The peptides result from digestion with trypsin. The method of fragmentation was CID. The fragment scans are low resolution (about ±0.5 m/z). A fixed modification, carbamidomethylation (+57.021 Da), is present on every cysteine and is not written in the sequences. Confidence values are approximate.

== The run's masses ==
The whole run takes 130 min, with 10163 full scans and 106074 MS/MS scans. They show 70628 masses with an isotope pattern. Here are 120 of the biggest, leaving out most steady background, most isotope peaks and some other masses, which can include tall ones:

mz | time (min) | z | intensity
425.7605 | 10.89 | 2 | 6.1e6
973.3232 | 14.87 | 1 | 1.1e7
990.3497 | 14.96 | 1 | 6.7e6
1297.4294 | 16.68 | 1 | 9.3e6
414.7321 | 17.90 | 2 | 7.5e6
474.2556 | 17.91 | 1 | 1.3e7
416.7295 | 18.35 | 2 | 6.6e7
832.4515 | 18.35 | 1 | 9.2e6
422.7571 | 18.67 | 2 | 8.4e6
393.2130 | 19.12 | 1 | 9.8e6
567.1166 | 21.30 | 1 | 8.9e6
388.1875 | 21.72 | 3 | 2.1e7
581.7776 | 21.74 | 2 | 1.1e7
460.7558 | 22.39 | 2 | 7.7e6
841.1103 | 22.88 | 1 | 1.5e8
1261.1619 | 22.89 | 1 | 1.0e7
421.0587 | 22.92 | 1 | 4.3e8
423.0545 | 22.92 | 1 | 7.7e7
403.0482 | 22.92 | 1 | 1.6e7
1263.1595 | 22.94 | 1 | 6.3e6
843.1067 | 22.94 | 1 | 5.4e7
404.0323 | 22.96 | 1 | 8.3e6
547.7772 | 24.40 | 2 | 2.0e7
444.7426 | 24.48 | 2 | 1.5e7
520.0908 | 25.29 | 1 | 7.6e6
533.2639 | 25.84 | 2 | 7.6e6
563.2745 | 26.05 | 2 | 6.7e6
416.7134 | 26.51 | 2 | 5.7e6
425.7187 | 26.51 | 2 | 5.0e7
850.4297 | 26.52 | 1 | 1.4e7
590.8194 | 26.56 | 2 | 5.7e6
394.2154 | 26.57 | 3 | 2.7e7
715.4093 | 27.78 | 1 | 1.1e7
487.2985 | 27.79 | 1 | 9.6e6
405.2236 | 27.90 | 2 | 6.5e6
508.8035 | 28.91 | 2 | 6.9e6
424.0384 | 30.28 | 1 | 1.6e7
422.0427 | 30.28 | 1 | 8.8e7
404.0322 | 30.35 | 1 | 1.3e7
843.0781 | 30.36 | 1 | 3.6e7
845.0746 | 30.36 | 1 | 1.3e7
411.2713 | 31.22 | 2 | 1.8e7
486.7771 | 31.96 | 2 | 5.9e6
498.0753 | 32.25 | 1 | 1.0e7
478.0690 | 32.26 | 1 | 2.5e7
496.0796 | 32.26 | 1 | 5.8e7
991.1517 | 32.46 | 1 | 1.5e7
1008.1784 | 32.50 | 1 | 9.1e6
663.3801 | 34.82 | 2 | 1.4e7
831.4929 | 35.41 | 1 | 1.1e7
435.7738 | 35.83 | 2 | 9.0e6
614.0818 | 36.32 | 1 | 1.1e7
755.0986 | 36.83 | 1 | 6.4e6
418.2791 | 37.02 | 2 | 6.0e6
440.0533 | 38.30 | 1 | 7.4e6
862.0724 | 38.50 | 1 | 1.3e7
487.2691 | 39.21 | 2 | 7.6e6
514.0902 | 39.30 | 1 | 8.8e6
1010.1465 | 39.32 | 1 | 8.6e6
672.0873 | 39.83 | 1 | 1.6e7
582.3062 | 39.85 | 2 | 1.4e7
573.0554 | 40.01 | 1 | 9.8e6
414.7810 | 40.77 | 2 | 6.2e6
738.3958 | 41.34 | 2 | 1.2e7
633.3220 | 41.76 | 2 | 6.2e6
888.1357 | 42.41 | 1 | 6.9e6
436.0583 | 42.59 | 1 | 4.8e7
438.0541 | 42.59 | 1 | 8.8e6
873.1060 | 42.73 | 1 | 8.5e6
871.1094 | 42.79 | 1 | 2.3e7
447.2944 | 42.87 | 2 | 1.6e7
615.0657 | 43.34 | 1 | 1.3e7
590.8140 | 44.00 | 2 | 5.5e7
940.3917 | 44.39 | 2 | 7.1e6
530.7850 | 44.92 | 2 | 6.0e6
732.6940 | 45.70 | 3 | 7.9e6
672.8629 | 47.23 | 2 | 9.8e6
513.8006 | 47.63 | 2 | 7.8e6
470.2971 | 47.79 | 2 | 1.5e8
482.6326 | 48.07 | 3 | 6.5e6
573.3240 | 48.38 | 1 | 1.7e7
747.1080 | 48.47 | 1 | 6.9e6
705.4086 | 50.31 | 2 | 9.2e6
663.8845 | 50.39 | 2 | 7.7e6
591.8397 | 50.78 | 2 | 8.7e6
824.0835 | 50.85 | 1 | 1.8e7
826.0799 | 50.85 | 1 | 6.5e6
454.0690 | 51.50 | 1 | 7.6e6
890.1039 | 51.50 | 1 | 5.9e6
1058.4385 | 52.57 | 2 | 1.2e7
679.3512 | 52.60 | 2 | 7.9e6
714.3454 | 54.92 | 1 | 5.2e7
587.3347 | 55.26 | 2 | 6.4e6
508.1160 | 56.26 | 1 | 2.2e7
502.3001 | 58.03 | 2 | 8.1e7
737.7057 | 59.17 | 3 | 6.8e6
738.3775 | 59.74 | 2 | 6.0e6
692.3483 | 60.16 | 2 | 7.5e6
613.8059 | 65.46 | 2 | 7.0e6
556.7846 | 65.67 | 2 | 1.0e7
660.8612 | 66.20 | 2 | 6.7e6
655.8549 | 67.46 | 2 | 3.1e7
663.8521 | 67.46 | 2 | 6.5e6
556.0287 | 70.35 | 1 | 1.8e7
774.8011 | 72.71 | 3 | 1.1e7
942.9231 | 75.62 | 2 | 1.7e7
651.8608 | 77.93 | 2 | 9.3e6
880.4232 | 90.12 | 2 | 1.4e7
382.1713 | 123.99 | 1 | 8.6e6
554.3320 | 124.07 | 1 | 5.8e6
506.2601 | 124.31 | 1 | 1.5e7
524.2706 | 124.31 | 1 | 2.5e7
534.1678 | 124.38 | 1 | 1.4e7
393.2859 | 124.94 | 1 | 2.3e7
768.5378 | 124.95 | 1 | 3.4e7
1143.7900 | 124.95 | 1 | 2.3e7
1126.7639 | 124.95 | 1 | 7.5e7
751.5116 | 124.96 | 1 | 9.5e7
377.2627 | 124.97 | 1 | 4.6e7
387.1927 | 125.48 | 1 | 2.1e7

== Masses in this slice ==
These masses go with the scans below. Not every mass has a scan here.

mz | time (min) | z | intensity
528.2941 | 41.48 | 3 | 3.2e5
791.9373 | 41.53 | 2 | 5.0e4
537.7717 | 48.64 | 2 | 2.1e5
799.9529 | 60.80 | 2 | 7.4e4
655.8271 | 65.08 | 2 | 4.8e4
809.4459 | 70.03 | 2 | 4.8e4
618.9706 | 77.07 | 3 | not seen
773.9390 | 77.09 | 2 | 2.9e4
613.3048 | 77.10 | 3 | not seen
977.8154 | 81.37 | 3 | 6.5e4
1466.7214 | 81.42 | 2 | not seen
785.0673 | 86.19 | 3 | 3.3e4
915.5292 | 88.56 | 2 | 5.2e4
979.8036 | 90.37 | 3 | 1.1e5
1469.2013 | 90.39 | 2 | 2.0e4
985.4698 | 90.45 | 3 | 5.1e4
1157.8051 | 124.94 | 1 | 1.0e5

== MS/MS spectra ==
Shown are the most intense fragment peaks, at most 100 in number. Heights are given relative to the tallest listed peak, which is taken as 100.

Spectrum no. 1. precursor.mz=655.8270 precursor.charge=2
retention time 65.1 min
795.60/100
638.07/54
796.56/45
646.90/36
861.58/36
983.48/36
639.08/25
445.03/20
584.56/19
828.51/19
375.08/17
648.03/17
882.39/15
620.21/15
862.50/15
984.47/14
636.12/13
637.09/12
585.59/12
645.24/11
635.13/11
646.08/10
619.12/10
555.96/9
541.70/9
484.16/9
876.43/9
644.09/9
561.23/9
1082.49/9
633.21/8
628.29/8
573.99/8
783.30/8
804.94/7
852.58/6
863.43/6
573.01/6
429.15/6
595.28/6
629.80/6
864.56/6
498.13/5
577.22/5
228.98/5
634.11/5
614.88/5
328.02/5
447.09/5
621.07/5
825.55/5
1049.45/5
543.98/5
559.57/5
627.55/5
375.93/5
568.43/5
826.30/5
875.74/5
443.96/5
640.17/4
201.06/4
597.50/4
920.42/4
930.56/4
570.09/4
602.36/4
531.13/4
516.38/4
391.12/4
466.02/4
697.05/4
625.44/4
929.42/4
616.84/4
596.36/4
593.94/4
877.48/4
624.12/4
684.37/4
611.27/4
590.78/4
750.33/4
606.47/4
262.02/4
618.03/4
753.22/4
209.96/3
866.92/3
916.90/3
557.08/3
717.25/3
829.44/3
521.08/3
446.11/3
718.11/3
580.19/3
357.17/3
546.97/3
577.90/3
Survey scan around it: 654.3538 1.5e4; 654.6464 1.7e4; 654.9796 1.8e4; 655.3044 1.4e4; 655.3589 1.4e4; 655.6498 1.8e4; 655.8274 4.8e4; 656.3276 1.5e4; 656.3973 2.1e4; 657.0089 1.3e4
Suggested sequence: DLVTSFSGLEDK (99%)
Fragment annotation: [(262.02, "y2"), (391.12, "y3"), (561.23, "y5"), (795.60, "y7"), (882.39, "y8"), (983.48, "y9"), (1082.49, "y10"), (541.70, "y10^2"), (228.98, "b2"), (429.15, "b4"), (516.38, "b5"), (750.33, "b7"), (920.42, "b9"), (1049.45, "b10"), (645.24, "b6-H2O"), (201.06, "a2"), (646.90, "precursor-H2O^2"), (796.56, "y7 isotope"), (984.47, "y9 isotope")]

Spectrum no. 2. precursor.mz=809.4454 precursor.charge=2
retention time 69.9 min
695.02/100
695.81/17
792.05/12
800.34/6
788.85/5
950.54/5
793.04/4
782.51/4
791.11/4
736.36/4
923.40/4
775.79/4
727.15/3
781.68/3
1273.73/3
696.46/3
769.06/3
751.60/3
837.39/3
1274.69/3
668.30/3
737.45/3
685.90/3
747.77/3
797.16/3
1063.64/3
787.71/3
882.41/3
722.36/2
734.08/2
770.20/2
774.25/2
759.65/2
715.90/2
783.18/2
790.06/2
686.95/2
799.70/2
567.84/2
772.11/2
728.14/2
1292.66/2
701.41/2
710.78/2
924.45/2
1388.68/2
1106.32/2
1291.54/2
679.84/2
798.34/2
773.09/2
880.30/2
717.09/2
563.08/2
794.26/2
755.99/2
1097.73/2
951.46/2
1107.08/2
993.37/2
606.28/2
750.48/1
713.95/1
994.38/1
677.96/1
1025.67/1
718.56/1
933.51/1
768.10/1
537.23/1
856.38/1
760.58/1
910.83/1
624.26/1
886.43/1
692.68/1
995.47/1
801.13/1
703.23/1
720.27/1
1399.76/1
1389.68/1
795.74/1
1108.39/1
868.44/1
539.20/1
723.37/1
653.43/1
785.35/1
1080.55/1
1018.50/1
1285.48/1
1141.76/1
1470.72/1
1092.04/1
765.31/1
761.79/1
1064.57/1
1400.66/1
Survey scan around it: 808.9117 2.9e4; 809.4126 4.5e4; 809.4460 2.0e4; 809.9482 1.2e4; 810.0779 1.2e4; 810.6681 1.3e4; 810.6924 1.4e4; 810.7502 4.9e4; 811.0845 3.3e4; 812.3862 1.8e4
Suggested sequence: TDQPIILTGFSALNK (90%)
Fragment annotation: [(736.36, "y7"), (837.39, "y8"), (950.54, "y9"), (1063.64, "y10"), (1273.73, "y12"), (668.30, "b6"), (882.41, "b8"), (951.46, "y9 isotope"), (1064.57, "y10 isotope"), (1274.69, "y12 isotope")]

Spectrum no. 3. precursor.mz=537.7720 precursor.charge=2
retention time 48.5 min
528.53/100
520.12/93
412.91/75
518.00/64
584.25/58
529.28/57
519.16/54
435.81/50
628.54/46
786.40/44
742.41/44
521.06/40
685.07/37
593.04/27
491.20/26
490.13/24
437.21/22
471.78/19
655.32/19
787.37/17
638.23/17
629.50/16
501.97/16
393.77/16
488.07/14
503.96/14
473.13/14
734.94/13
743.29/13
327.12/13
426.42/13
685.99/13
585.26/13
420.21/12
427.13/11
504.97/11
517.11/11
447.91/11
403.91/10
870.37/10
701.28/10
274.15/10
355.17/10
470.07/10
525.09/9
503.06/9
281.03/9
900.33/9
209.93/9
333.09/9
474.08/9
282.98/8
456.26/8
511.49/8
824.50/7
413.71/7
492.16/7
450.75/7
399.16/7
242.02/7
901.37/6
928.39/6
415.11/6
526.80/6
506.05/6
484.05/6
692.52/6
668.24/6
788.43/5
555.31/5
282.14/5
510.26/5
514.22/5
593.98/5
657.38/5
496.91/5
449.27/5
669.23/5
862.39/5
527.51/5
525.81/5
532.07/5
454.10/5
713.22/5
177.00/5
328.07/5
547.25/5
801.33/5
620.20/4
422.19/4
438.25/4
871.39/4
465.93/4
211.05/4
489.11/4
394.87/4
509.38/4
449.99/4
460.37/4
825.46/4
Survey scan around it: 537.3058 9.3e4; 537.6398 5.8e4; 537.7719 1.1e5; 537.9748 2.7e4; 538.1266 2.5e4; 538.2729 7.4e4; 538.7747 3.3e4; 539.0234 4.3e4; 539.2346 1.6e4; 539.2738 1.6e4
Suggested sequence: GFQSAFYVR (99%)
Fragment annotation: [(274.15, "y2"), (437.21, "y3"), (584.25, "y4"), (655.32, "y5"), (742.41, "y6"), (870.37, "y7"), (435.81, "y7^2"), (333.09, "b3"), (491.20, "b5"), (638.23, "b6"), (801.33, "b7"), (900.33, "b8"), (473.13, "b5-H2O"), (620.20, "b6-H2O"), (177.00, "a2"), (420.21, "b4 or y3-NH3"), (528.53, "precursor-H2O^2"), (438.25, "y3 isotope"), (492.16, "b5 isotope"), (585.26, "y4 isotope"), (743.29, "y6 isotope"), (871.39, "y7 isotope"), (901.37, "b8 isotope")]

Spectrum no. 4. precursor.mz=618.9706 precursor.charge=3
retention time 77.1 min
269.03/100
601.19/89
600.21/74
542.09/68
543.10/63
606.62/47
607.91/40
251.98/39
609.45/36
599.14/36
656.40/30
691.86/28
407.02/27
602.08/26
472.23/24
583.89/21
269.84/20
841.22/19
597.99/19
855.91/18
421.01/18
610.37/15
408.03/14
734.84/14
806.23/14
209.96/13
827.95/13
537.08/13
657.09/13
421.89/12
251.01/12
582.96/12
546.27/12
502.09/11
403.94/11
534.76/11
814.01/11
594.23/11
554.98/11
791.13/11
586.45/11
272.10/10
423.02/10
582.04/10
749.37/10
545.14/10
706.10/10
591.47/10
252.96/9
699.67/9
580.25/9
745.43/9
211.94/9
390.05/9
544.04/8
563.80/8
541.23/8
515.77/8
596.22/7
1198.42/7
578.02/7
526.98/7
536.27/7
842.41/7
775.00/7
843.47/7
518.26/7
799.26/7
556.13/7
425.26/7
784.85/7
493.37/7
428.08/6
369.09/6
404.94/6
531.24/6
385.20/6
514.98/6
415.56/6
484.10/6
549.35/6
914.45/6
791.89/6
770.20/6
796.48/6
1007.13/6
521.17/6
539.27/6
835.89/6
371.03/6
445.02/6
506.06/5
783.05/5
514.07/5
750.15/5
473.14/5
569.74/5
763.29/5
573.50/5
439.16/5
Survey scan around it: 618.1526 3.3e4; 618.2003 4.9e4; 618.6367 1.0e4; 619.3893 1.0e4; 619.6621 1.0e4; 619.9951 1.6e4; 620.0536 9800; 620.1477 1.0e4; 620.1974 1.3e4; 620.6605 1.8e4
Suggested sequence: LESVSEM(+15.99)GYDALASIPR selected as M+1 (90%)
Fragment annotation: [(272.10, "y2"), (385.20, "y3"), (472.23, "y4"), (656.40, "y6"), (806.23, "y15^2"), (425.26, "b8^2"), (1198.42, "b11"), (600.21, "b11^2"), (691.86, "b13^2"), (473.14, "y4 isotope")]

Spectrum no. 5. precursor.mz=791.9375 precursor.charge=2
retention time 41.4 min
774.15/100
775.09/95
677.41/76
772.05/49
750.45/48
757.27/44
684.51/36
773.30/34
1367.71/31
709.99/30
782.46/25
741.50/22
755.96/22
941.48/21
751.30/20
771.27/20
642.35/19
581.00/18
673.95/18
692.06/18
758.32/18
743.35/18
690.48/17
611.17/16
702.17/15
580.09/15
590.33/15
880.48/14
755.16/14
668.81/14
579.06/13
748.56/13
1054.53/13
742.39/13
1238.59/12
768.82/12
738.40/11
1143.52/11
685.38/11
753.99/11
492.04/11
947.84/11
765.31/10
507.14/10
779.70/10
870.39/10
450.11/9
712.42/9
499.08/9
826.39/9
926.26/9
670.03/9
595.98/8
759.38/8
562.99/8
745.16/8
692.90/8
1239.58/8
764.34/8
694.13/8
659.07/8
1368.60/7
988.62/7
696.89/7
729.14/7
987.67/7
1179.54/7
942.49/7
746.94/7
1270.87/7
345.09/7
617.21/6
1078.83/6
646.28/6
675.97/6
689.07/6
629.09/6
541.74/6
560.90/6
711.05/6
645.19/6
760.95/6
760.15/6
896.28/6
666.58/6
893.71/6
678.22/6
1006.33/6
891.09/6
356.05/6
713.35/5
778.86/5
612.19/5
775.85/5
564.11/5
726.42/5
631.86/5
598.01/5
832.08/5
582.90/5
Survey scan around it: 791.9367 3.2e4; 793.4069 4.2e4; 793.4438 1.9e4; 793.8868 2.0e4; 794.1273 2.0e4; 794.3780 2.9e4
Suggested sequence: SKPSEIALPVTDPTK (99%)
Fragment annotation: [(345.09, "y3"), (757.27, "y7"), (870.39, "y8"), (941.48, "y9"), (1054.53, "y10"), (1367.71, "y13"), (684.51, "y13^2"), (748.56, "y14^2"), (642.35, "b6"), (826.39, "b8"), (1238.59, "b12"), (758.32, "y7 isotope"), (942.49, "y9 isotope"), (1239.58, "b12 isotope"), (1368.60, "y13 isotope")]

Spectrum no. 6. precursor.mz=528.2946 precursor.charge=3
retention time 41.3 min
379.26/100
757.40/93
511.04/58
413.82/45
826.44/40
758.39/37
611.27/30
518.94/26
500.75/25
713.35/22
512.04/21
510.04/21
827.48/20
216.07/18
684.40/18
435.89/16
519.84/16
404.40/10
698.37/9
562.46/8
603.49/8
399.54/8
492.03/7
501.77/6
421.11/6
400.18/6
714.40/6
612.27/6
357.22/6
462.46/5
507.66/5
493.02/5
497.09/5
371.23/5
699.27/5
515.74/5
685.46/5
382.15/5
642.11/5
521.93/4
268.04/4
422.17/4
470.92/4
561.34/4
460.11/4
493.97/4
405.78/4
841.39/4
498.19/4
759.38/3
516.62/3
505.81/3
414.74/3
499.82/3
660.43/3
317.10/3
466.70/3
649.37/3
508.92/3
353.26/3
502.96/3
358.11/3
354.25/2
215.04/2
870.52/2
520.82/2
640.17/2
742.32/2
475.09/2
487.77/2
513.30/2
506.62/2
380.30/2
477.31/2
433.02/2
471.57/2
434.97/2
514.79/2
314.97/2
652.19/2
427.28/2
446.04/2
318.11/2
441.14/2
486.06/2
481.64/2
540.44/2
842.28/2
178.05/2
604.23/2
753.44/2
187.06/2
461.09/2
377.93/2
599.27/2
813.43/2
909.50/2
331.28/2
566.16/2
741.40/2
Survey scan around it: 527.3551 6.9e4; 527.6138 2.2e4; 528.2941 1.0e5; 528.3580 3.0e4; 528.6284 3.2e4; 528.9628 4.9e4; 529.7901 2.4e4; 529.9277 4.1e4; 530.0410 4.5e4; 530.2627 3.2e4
The same neutral mass as scan 5, at another charge and at about the same time. Recurring here: scan 5's b8, y7, y8 and y13^2.
Suggested sequence: SKPSEIALPVTDPTK (99%)
Fragment annotation: [(561.34, "y5"), (660.43, "y6"), (757.40, "y7"), (379.26, "y7^2"), (870.52, "y8"), (435.89, "y8^2"), (684.40, "y13^2"), (216.07, "b2"), (400.18, "b4"), (713.35, "b7"), (826.44, "b8"), (413.82, "b8^2"), (562.46, "b11^2"), (518.94, "y10-H2O^2"), (611.27, "b12-H2O^2 or b12-NH3^2"), (714.40, "b7 isotope"), (758.39, "y7 isotope"), (827.48, "b8 isotope")]

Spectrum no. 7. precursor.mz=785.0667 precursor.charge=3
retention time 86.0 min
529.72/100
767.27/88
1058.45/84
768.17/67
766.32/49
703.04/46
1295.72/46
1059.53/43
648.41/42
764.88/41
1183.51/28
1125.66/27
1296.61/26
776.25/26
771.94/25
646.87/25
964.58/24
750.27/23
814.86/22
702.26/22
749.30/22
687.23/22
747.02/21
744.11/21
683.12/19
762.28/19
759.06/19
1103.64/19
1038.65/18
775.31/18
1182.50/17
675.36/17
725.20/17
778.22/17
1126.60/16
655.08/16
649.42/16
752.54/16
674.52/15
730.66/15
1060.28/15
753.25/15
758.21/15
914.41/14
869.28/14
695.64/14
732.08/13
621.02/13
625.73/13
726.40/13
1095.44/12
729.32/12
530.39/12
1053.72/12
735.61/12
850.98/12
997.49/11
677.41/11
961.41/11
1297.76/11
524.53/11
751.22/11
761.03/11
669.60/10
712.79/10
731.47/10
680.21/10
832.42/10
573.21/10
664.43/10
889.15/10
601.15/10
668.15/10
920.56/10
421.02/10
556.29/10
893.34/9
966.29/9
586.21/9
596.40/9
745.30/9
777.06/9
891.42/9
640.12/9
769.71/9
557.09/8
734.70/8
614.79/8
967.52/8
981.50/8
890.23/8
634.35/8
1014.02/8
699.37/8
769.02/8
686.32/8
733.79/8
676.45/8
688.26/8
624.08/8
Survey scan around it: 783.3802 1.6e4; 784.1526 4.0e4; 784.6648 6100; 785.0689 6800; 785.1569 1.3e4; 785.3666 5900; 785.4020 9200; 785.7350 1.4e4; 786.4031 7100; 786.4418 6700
Suggested sequence: AAALVDLAEDGVGIPEDVLNDTR (90%)
Fragment annotation: [(832.42, "y7"), (961.41, "y8"), (1058.45, "y9"), (529.72, "y9^2"), (614.79, "y11^2"), (664.43, "y12^2"), (814.86, "y15^2"), (964.58, "y18^2"), (1014.02, "y19^2"), (1125.66, "b12"), (1182.50, "b13"), (1295.72, "b14"), (648.41, "b14^2"), (699.37, "y6-H2O"), (1059.53, "y9 isotope"), (1126.60, "b12 isotope"), (1296.61, "b14 isotope")]

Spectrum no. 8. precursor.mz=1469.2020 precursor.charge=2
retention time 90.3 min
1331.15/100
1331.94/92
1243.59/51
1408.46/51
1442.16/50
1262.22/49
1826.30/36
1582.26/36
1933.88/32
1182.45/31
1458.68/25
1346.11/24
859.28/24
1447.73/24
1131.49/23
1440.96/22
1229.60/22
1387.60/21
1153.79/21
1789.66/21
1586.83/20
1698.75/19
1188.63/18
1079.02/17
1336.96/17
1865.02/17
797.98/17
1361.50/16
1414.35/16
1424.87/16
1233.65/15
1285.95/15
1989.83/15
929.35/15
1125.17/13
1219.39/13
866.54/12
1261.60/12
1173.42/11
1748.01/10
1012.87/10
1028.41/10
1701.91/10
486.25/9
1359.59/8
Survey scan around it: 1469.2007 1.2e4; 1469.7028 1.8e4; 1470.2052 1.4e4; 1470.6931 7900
Suggested sequence: YIPSNTFSYYDQVLDTTAMLGAVPDR (90%)
Fragment annotation: [(486.25, "y4"), (929.35, "y9"), (1131.49, "y11"), (1359.59, "y13"), (1458.68, "y14"), (1586.83, "y15"), (1701.91, "y16"), (1865.02, "y17"), (1182.45, "y21^2"), (1331.15, "y24^2"), (1387.60, "y25^2"), (1229.60, "y12-NH3"), (1219.39, "b10-NH3"), (1789.66, "b15-NH3")]

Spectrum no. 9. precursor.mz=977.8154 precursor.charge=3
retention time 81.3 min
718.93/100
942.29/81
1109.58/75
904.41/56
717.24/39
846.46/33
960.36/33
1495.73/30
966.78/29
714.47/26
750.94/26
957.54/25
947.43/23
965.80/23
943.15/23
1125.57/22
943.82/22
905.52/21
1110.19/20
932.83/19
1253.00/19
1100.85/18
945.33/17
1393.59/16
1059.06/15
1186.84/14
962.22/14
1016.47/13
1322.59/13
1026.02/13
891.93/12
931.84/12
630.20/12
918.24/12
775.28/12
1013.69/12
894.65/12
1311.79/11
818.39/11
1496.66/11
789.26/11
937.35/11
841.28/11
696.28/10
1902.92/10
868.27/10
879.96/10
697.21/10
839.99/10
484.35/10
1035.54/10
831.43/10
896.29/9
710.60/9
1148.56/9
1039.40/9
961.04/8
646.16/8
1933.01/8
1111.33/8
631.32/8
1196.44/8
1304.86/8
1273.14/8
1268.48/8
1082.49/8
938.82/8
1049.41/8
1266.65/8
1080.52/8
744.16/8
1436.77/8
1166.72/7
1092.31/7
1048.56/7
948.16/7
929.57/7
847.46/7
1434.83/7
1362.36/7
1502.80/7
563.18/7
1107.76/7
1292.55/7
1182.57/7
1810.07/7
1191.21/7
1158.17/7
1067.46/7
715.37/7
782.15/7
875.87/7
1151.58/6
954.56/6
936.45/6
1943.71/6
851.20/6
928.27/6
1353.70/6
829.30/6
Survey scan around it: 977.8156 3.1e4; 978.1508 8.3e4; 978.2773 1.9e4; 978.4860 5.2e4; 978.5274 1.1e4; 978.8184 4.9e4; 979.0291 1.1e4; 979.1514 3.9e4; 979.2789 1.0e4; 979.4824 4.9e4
Suggested sequence: SIITGELPAGWADALPQYTTESPADATR (90%)
Fragment annotation: [(630.20, "y6"), (717.24, "y7"), (846.46, "y8"), (947.43, "y9"), (1048.56, "y10"), (1436.77, "y13"), (718.93, "y13^2"), (775.28, "y14^2"), (868.27, "y16^2"), (904.41, "y17^2"), (1109.58, "y21^2"), (714.47, "b7"), (1125.57, "b11"), (1196.44, "b12"), (1311.79, "b13"), (1495.73, "b15"), (942.29, "b18^2"), (1151.58, "b22^2"), (829.30, "y8-NH3"), (1322.59, "y12-NH3"), (1016.47, "y19-H2O^2"), (696.28, "b7-H2O"), (1191.21, "b23-H2O^2"), (715.37, "b7 isotope"), (847.46, "y8 isotope"), (1496.66, "b15 isotope")]

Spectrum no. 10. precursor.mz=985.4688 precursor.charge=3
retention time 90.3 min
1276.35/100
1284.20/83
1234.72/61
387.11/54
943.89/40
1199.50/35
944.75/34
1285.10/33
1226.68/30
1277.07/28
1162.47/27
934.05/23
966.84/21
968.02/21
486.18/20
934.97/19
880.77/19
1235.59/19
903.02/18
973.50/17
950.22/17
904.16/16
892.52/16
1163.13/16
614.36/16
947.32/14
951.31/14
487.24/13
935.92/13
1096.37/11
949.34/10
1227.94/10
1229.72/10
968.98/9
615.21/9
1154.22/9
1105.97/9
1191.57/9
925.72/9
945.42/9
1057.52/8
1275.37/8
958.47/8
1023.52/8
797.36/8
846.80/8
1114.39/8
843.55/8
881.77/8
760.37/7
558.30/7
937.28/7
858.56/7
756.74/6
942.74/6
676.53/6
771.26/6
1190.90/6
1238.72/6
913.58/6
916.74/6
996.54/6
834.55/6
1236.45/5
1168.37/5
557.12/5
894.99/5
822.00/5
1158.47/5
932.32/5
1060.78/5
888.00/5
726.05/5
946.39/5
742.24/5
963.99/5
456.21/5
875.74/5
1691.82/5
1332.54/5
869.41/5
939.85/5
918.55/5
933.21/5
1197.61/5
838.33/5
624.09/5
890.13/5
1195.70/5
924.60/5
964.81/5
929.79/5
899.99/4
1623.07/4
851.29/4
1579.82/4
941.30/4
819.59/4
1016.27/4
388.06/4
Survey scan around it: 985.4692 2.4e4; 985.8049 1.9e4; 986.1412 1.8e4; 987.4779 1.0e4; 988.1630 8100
Suggested sequence: YIPSNTFSYYDQVLDTTAM(+15.99)LGAVPDR selected as M+1 (90%)
Fragment annotation: [(387.11, "y3"), (486.18, "y4"), (614.36, "y6"), (945.42, "y9"), (1691.82, "b14"), (1199.50, "b21^2"), (1234.72, "b22^2"), (1284.20, "b23^2"), (1332.54, "b24^2"), (388.06, "y3 isotope"), (946.39, "y9 isotope")]

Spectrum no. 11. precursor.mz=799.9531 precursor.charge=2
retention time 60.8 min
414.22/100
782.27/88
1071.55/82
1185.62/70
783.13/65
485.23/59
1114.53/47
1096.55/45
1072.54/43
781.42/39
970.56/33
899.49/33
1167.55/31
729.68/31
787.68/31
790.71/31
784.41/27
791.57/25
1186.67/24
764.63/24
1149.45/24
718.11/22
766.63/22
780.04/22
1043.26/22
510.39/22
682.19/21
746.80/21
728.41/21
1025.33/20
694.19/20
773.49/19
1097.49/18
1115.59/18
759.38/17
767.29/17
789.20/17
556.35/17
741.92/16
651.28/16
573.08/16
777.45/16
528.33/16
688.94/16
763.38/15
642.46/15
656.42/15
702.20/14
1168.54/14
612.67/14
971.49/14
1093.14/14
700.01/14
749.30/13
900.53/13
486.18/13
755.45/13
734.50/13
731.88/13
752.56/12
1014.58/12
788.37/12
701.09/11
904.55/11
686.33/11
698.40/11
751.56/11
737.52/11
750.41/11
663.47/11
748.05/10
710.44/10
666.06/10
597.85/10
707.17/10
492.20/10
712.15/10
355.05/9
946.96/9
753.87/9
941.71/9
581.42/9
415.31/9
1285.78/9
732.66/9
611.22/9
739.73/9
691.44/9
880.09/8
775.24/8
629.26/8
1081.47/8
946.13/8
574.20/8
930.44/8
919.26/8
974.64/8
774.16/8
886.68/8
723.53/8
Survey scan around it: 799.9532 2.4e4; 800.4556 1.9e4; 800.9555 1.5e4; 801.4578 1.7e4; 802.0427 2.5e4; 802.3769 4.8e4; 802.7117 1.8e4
Suggested sequence: VITTITADDLAAPGLK (99%)
Fragment annotation: [(414.22, "y4"), (485.23, "y5"), (556.35, "y6"), (784.41, "y8"), (899.49, "y9"), (970.56, "y10"), (1071.55, "y11"), (1285.78, "y13"), (528.33, "b5"), (629.26, "b6"), (930.44, "b9"), (1114.53, "b11"), (1185.62, "b12"), (510.39, "b5-H2O"), (1096.55, "b11-H2O"), (1167.55, "b12-H2O or y12-NH3"), (790.71, "precursor-H2O^2"), (486.18, "y5 isotope"), (900.53, "y9 isotope"), (971.49, "y10 isotope"), (1072.54, "y11 isotope"), (1097.49, "b11-H2O isotope"), (1115.59, "b11 isotope"), (1186.67, "b12 isotope")]

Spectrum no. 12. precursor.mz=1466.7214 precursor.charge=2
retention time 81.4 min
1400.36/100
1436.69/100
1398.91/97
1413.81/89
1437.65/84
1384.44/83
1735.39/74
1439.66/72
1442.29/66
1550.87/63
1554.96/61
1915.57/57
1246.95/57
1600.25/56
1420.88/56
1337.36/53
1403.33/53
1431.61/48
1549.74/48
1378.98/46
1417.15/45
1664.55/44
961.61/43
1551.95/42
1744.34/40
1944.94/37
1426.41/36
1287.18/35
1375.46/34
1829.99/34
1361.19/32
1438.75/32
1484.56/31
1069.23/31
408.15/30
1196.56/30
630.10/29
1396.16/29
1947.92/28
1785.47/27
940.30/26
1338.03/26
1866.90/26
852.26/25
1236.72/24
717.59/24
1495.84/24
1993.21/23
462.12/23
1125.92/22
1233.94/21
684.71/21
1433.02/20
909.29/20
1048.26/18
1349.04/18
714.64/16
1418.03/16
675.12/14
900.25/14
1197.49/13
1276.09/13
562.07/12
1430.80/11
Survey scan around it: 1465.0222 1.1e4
Suggested sequence: SIITGELPAGWADALPQYTTESPADATR selected as M+1 (85%)
Fragment annotation: [(462.12, "y4"), (630.10, "y6"), (717.59, "y7"), (1048.26, "y10"), (1436.69, "y13"), (1549.74, "y14"), (1993.21, "y18"), (714.64, "b7"), (1196.56, "b12"), (1495.84, "b15"), (1866.90, "b18-NH3"), (1197.49, "b12 isotope"), (1437.65, "y13 isotope")]

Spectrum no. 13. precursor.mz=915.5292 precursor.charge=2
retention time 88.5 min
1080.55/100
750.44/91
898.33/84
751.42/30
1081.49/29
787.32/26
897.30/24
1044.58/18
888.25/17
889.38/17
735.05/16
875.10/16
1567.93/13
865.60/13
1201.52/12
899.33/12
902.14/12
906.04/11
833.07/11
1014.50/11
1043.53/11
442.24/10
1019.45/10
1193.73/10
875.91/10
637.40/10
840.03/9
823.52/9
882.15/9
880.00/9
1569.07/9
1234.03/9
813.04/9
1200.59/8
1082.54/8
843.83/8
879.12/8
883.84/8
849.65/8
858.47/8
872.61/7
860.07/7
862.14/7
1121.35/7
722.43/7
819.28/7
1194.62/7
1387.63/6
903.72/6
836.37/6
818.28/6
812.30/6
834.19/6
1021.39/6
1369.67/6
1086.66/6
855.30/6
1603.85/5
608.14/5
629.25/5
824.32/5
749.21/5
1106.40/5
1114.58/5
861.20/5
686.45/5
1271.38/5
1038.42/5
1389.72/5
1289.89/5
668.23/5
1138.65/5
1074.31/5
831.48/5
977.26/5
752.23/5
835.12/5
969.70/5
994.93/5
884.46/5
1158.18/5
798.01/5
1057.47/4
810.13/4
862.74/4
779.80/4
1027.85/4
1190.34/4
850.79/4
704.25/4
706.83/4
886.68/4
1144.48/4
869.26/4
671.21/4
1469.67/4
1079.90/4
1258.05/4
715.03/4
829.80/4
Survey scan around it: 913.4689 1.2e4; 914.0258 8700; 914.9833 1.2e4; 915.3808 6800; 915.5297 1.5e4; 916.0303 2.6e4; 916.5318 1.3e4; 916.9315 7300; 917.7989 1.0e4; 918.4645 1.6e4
Suggested sequence: AVPQAAVLPPVPGATVVPF (55%)
Fragment annotation: [(787.32, "y8"), (1080.55, "y11"), (1193.73, "y12"), (637.40, "b7"), (750.44, "b8"), (1043.53, "b11"), (1369.67, "b15"), (1567.93, "b17"), (722.43, "a8"), (751.42, "b8 isotope"), (1081.49, "y11 isotope"), (1194.62, "y12 isotope"), (1569.07, "b17 isotope")]

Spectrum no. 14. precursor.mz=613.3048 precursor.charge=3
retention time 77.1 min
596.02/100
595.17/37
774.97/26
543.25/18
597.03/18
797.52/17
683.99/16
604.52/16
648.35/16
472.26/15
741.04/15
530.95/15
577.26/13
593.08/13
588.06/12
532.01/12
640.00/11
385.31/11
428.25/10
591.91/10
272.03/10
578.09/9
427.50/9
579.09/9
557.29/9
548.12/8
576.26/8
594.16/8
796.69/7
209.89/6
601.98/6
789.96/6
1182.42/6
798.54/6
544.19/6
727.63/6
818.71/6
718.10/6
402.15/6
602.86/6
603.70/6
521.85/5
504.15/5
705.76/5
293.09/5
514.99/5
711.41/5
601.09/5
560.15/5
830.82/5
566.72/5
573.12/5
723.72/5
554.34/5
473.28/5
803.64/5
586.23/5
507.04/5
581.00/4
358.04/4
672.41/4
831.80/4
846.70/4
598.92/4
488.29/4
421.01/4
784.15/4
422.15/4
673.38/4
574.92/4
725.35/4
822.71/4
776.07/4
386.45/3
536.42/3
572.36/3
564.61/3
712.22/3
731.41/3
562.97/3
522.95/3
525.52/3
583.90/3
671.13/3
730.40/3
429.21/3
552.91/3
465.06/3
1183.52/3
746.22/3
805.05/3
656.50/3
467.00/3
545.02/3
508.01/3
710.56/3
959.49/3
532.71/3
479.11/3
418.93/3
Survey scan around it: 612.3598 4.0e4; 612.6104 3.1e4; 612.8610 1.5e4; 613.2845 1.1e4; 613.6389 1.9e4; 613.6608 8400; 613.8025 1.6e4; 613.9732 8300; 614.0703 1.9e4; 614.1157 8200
Suggested sequence: LESVSEMGYDALASIPR (90%)
Fragment annotation: [(272.03, "y2"), (385.31, "y3"), (472.26, "y4"), (543.25, "y5"), (656.50, "y6"), (1182.42, "b11"), (591.91, "b11^2"), (648.35, "b12^2"), (683.99, "b13^2"), (774.97, "b15-H2O^2"), (386.45, "y3 isotope"), (473.28, "y4 isotope"), (544.19, "y5 isotope"), (1183.52, "b11 isotope")]

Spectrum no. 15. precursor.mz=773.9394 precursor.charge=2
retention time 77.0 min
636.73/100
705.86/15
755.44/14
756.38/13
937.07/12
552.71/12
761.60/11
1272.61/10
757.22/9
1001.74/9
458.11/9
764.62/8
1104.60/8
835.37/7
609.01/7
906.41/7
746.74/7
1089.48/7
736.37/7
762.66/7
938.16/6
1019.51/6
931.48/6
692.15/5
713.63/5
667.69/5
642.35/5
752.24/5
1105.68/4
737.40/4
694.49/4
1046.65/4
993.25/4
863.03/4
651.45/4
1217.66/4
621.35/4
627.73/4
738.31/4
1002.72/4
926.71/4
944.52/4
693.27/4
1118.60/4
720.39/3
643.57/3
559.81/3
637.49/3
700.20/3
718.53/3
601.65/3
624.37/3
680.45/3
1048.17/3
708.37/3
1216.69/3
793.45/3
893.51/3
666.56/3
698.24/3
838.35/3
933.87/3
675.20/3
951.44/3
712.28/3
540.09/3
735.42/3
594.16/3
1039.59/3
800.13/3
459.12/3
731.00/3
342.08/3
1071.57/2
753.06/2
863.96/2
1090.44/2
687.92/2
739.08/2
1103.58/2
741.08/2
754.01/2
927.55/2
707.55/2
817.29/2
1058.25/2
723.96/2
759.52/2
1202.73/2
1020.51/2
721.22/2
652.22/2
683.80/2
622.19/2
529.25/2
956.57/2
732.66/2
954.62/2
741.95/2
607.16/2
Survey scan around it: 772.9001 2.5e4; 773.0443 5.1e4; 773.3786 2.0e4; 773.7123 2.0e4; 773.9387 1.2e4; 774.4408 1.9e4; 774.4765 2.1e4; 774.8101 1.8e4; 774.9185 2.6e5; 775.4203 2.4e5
Suggested sequence: TILSILAVDYPVDK (90%)
Fragment annotation: [(458.11, "y4"), (621.35, "y5"), (736.37, "y6"), (835.37, "y7"), (906.41, "y8"), (1019.51, "y9"), (1089.48, "b10"), (694.49, "b7-H2O"), (793.45, "b8-H2O"), (1071.57, "b10-H2O"), (459.12, "y4 isotope"), (622.19, "y5 isotope"), (1020.51, "y9 isotope"), (1090.44, "b10 isotope")]

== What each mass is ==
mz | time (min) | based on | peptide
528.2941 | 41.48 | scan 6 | SKPSEIALPVTDPTK
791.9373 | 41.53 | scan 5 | SKPSEIALPVTDPTK
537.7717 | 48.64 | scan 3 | GFQSAFYVR
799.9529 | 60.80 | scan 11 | VITTITADDLAAPGLK
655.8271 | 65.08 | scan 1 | DLVTSFSGLEDK
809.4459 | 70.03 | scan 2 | TDQPIILTGFSALNK
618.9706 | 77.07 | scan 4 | LESVSEM(+15.99)GYDALASIPR selected as M+1
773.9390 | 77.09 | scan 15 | TILSILAVDYPVDK
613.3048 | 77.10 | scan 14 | LESVSEMGYDALASIPR
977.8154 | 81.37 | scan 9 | SIITGELPAGWADALPQYTTESPADATR
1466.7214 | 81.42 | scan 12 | SIITGELPAGWADALPQYTTESPADATR selected as M+1
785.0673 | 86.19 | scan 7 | AAALVDLAEDGVGIPEDVLNDTR
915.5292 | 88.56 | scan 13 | AVPQAAVLPPVPGATVVPF (uncertain)
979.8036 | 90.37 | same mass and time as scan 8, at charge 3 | YIPSNTFSYYDQVLDTTAMLGAVPDR
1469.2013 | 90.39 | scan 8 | YIPSNTFSYYDQVLDTTAMLGAVPDR
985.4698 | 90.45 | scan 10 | YIPSNTFSYYDQVLDTTAM(+15.99)LGAVPDR selected as M+1
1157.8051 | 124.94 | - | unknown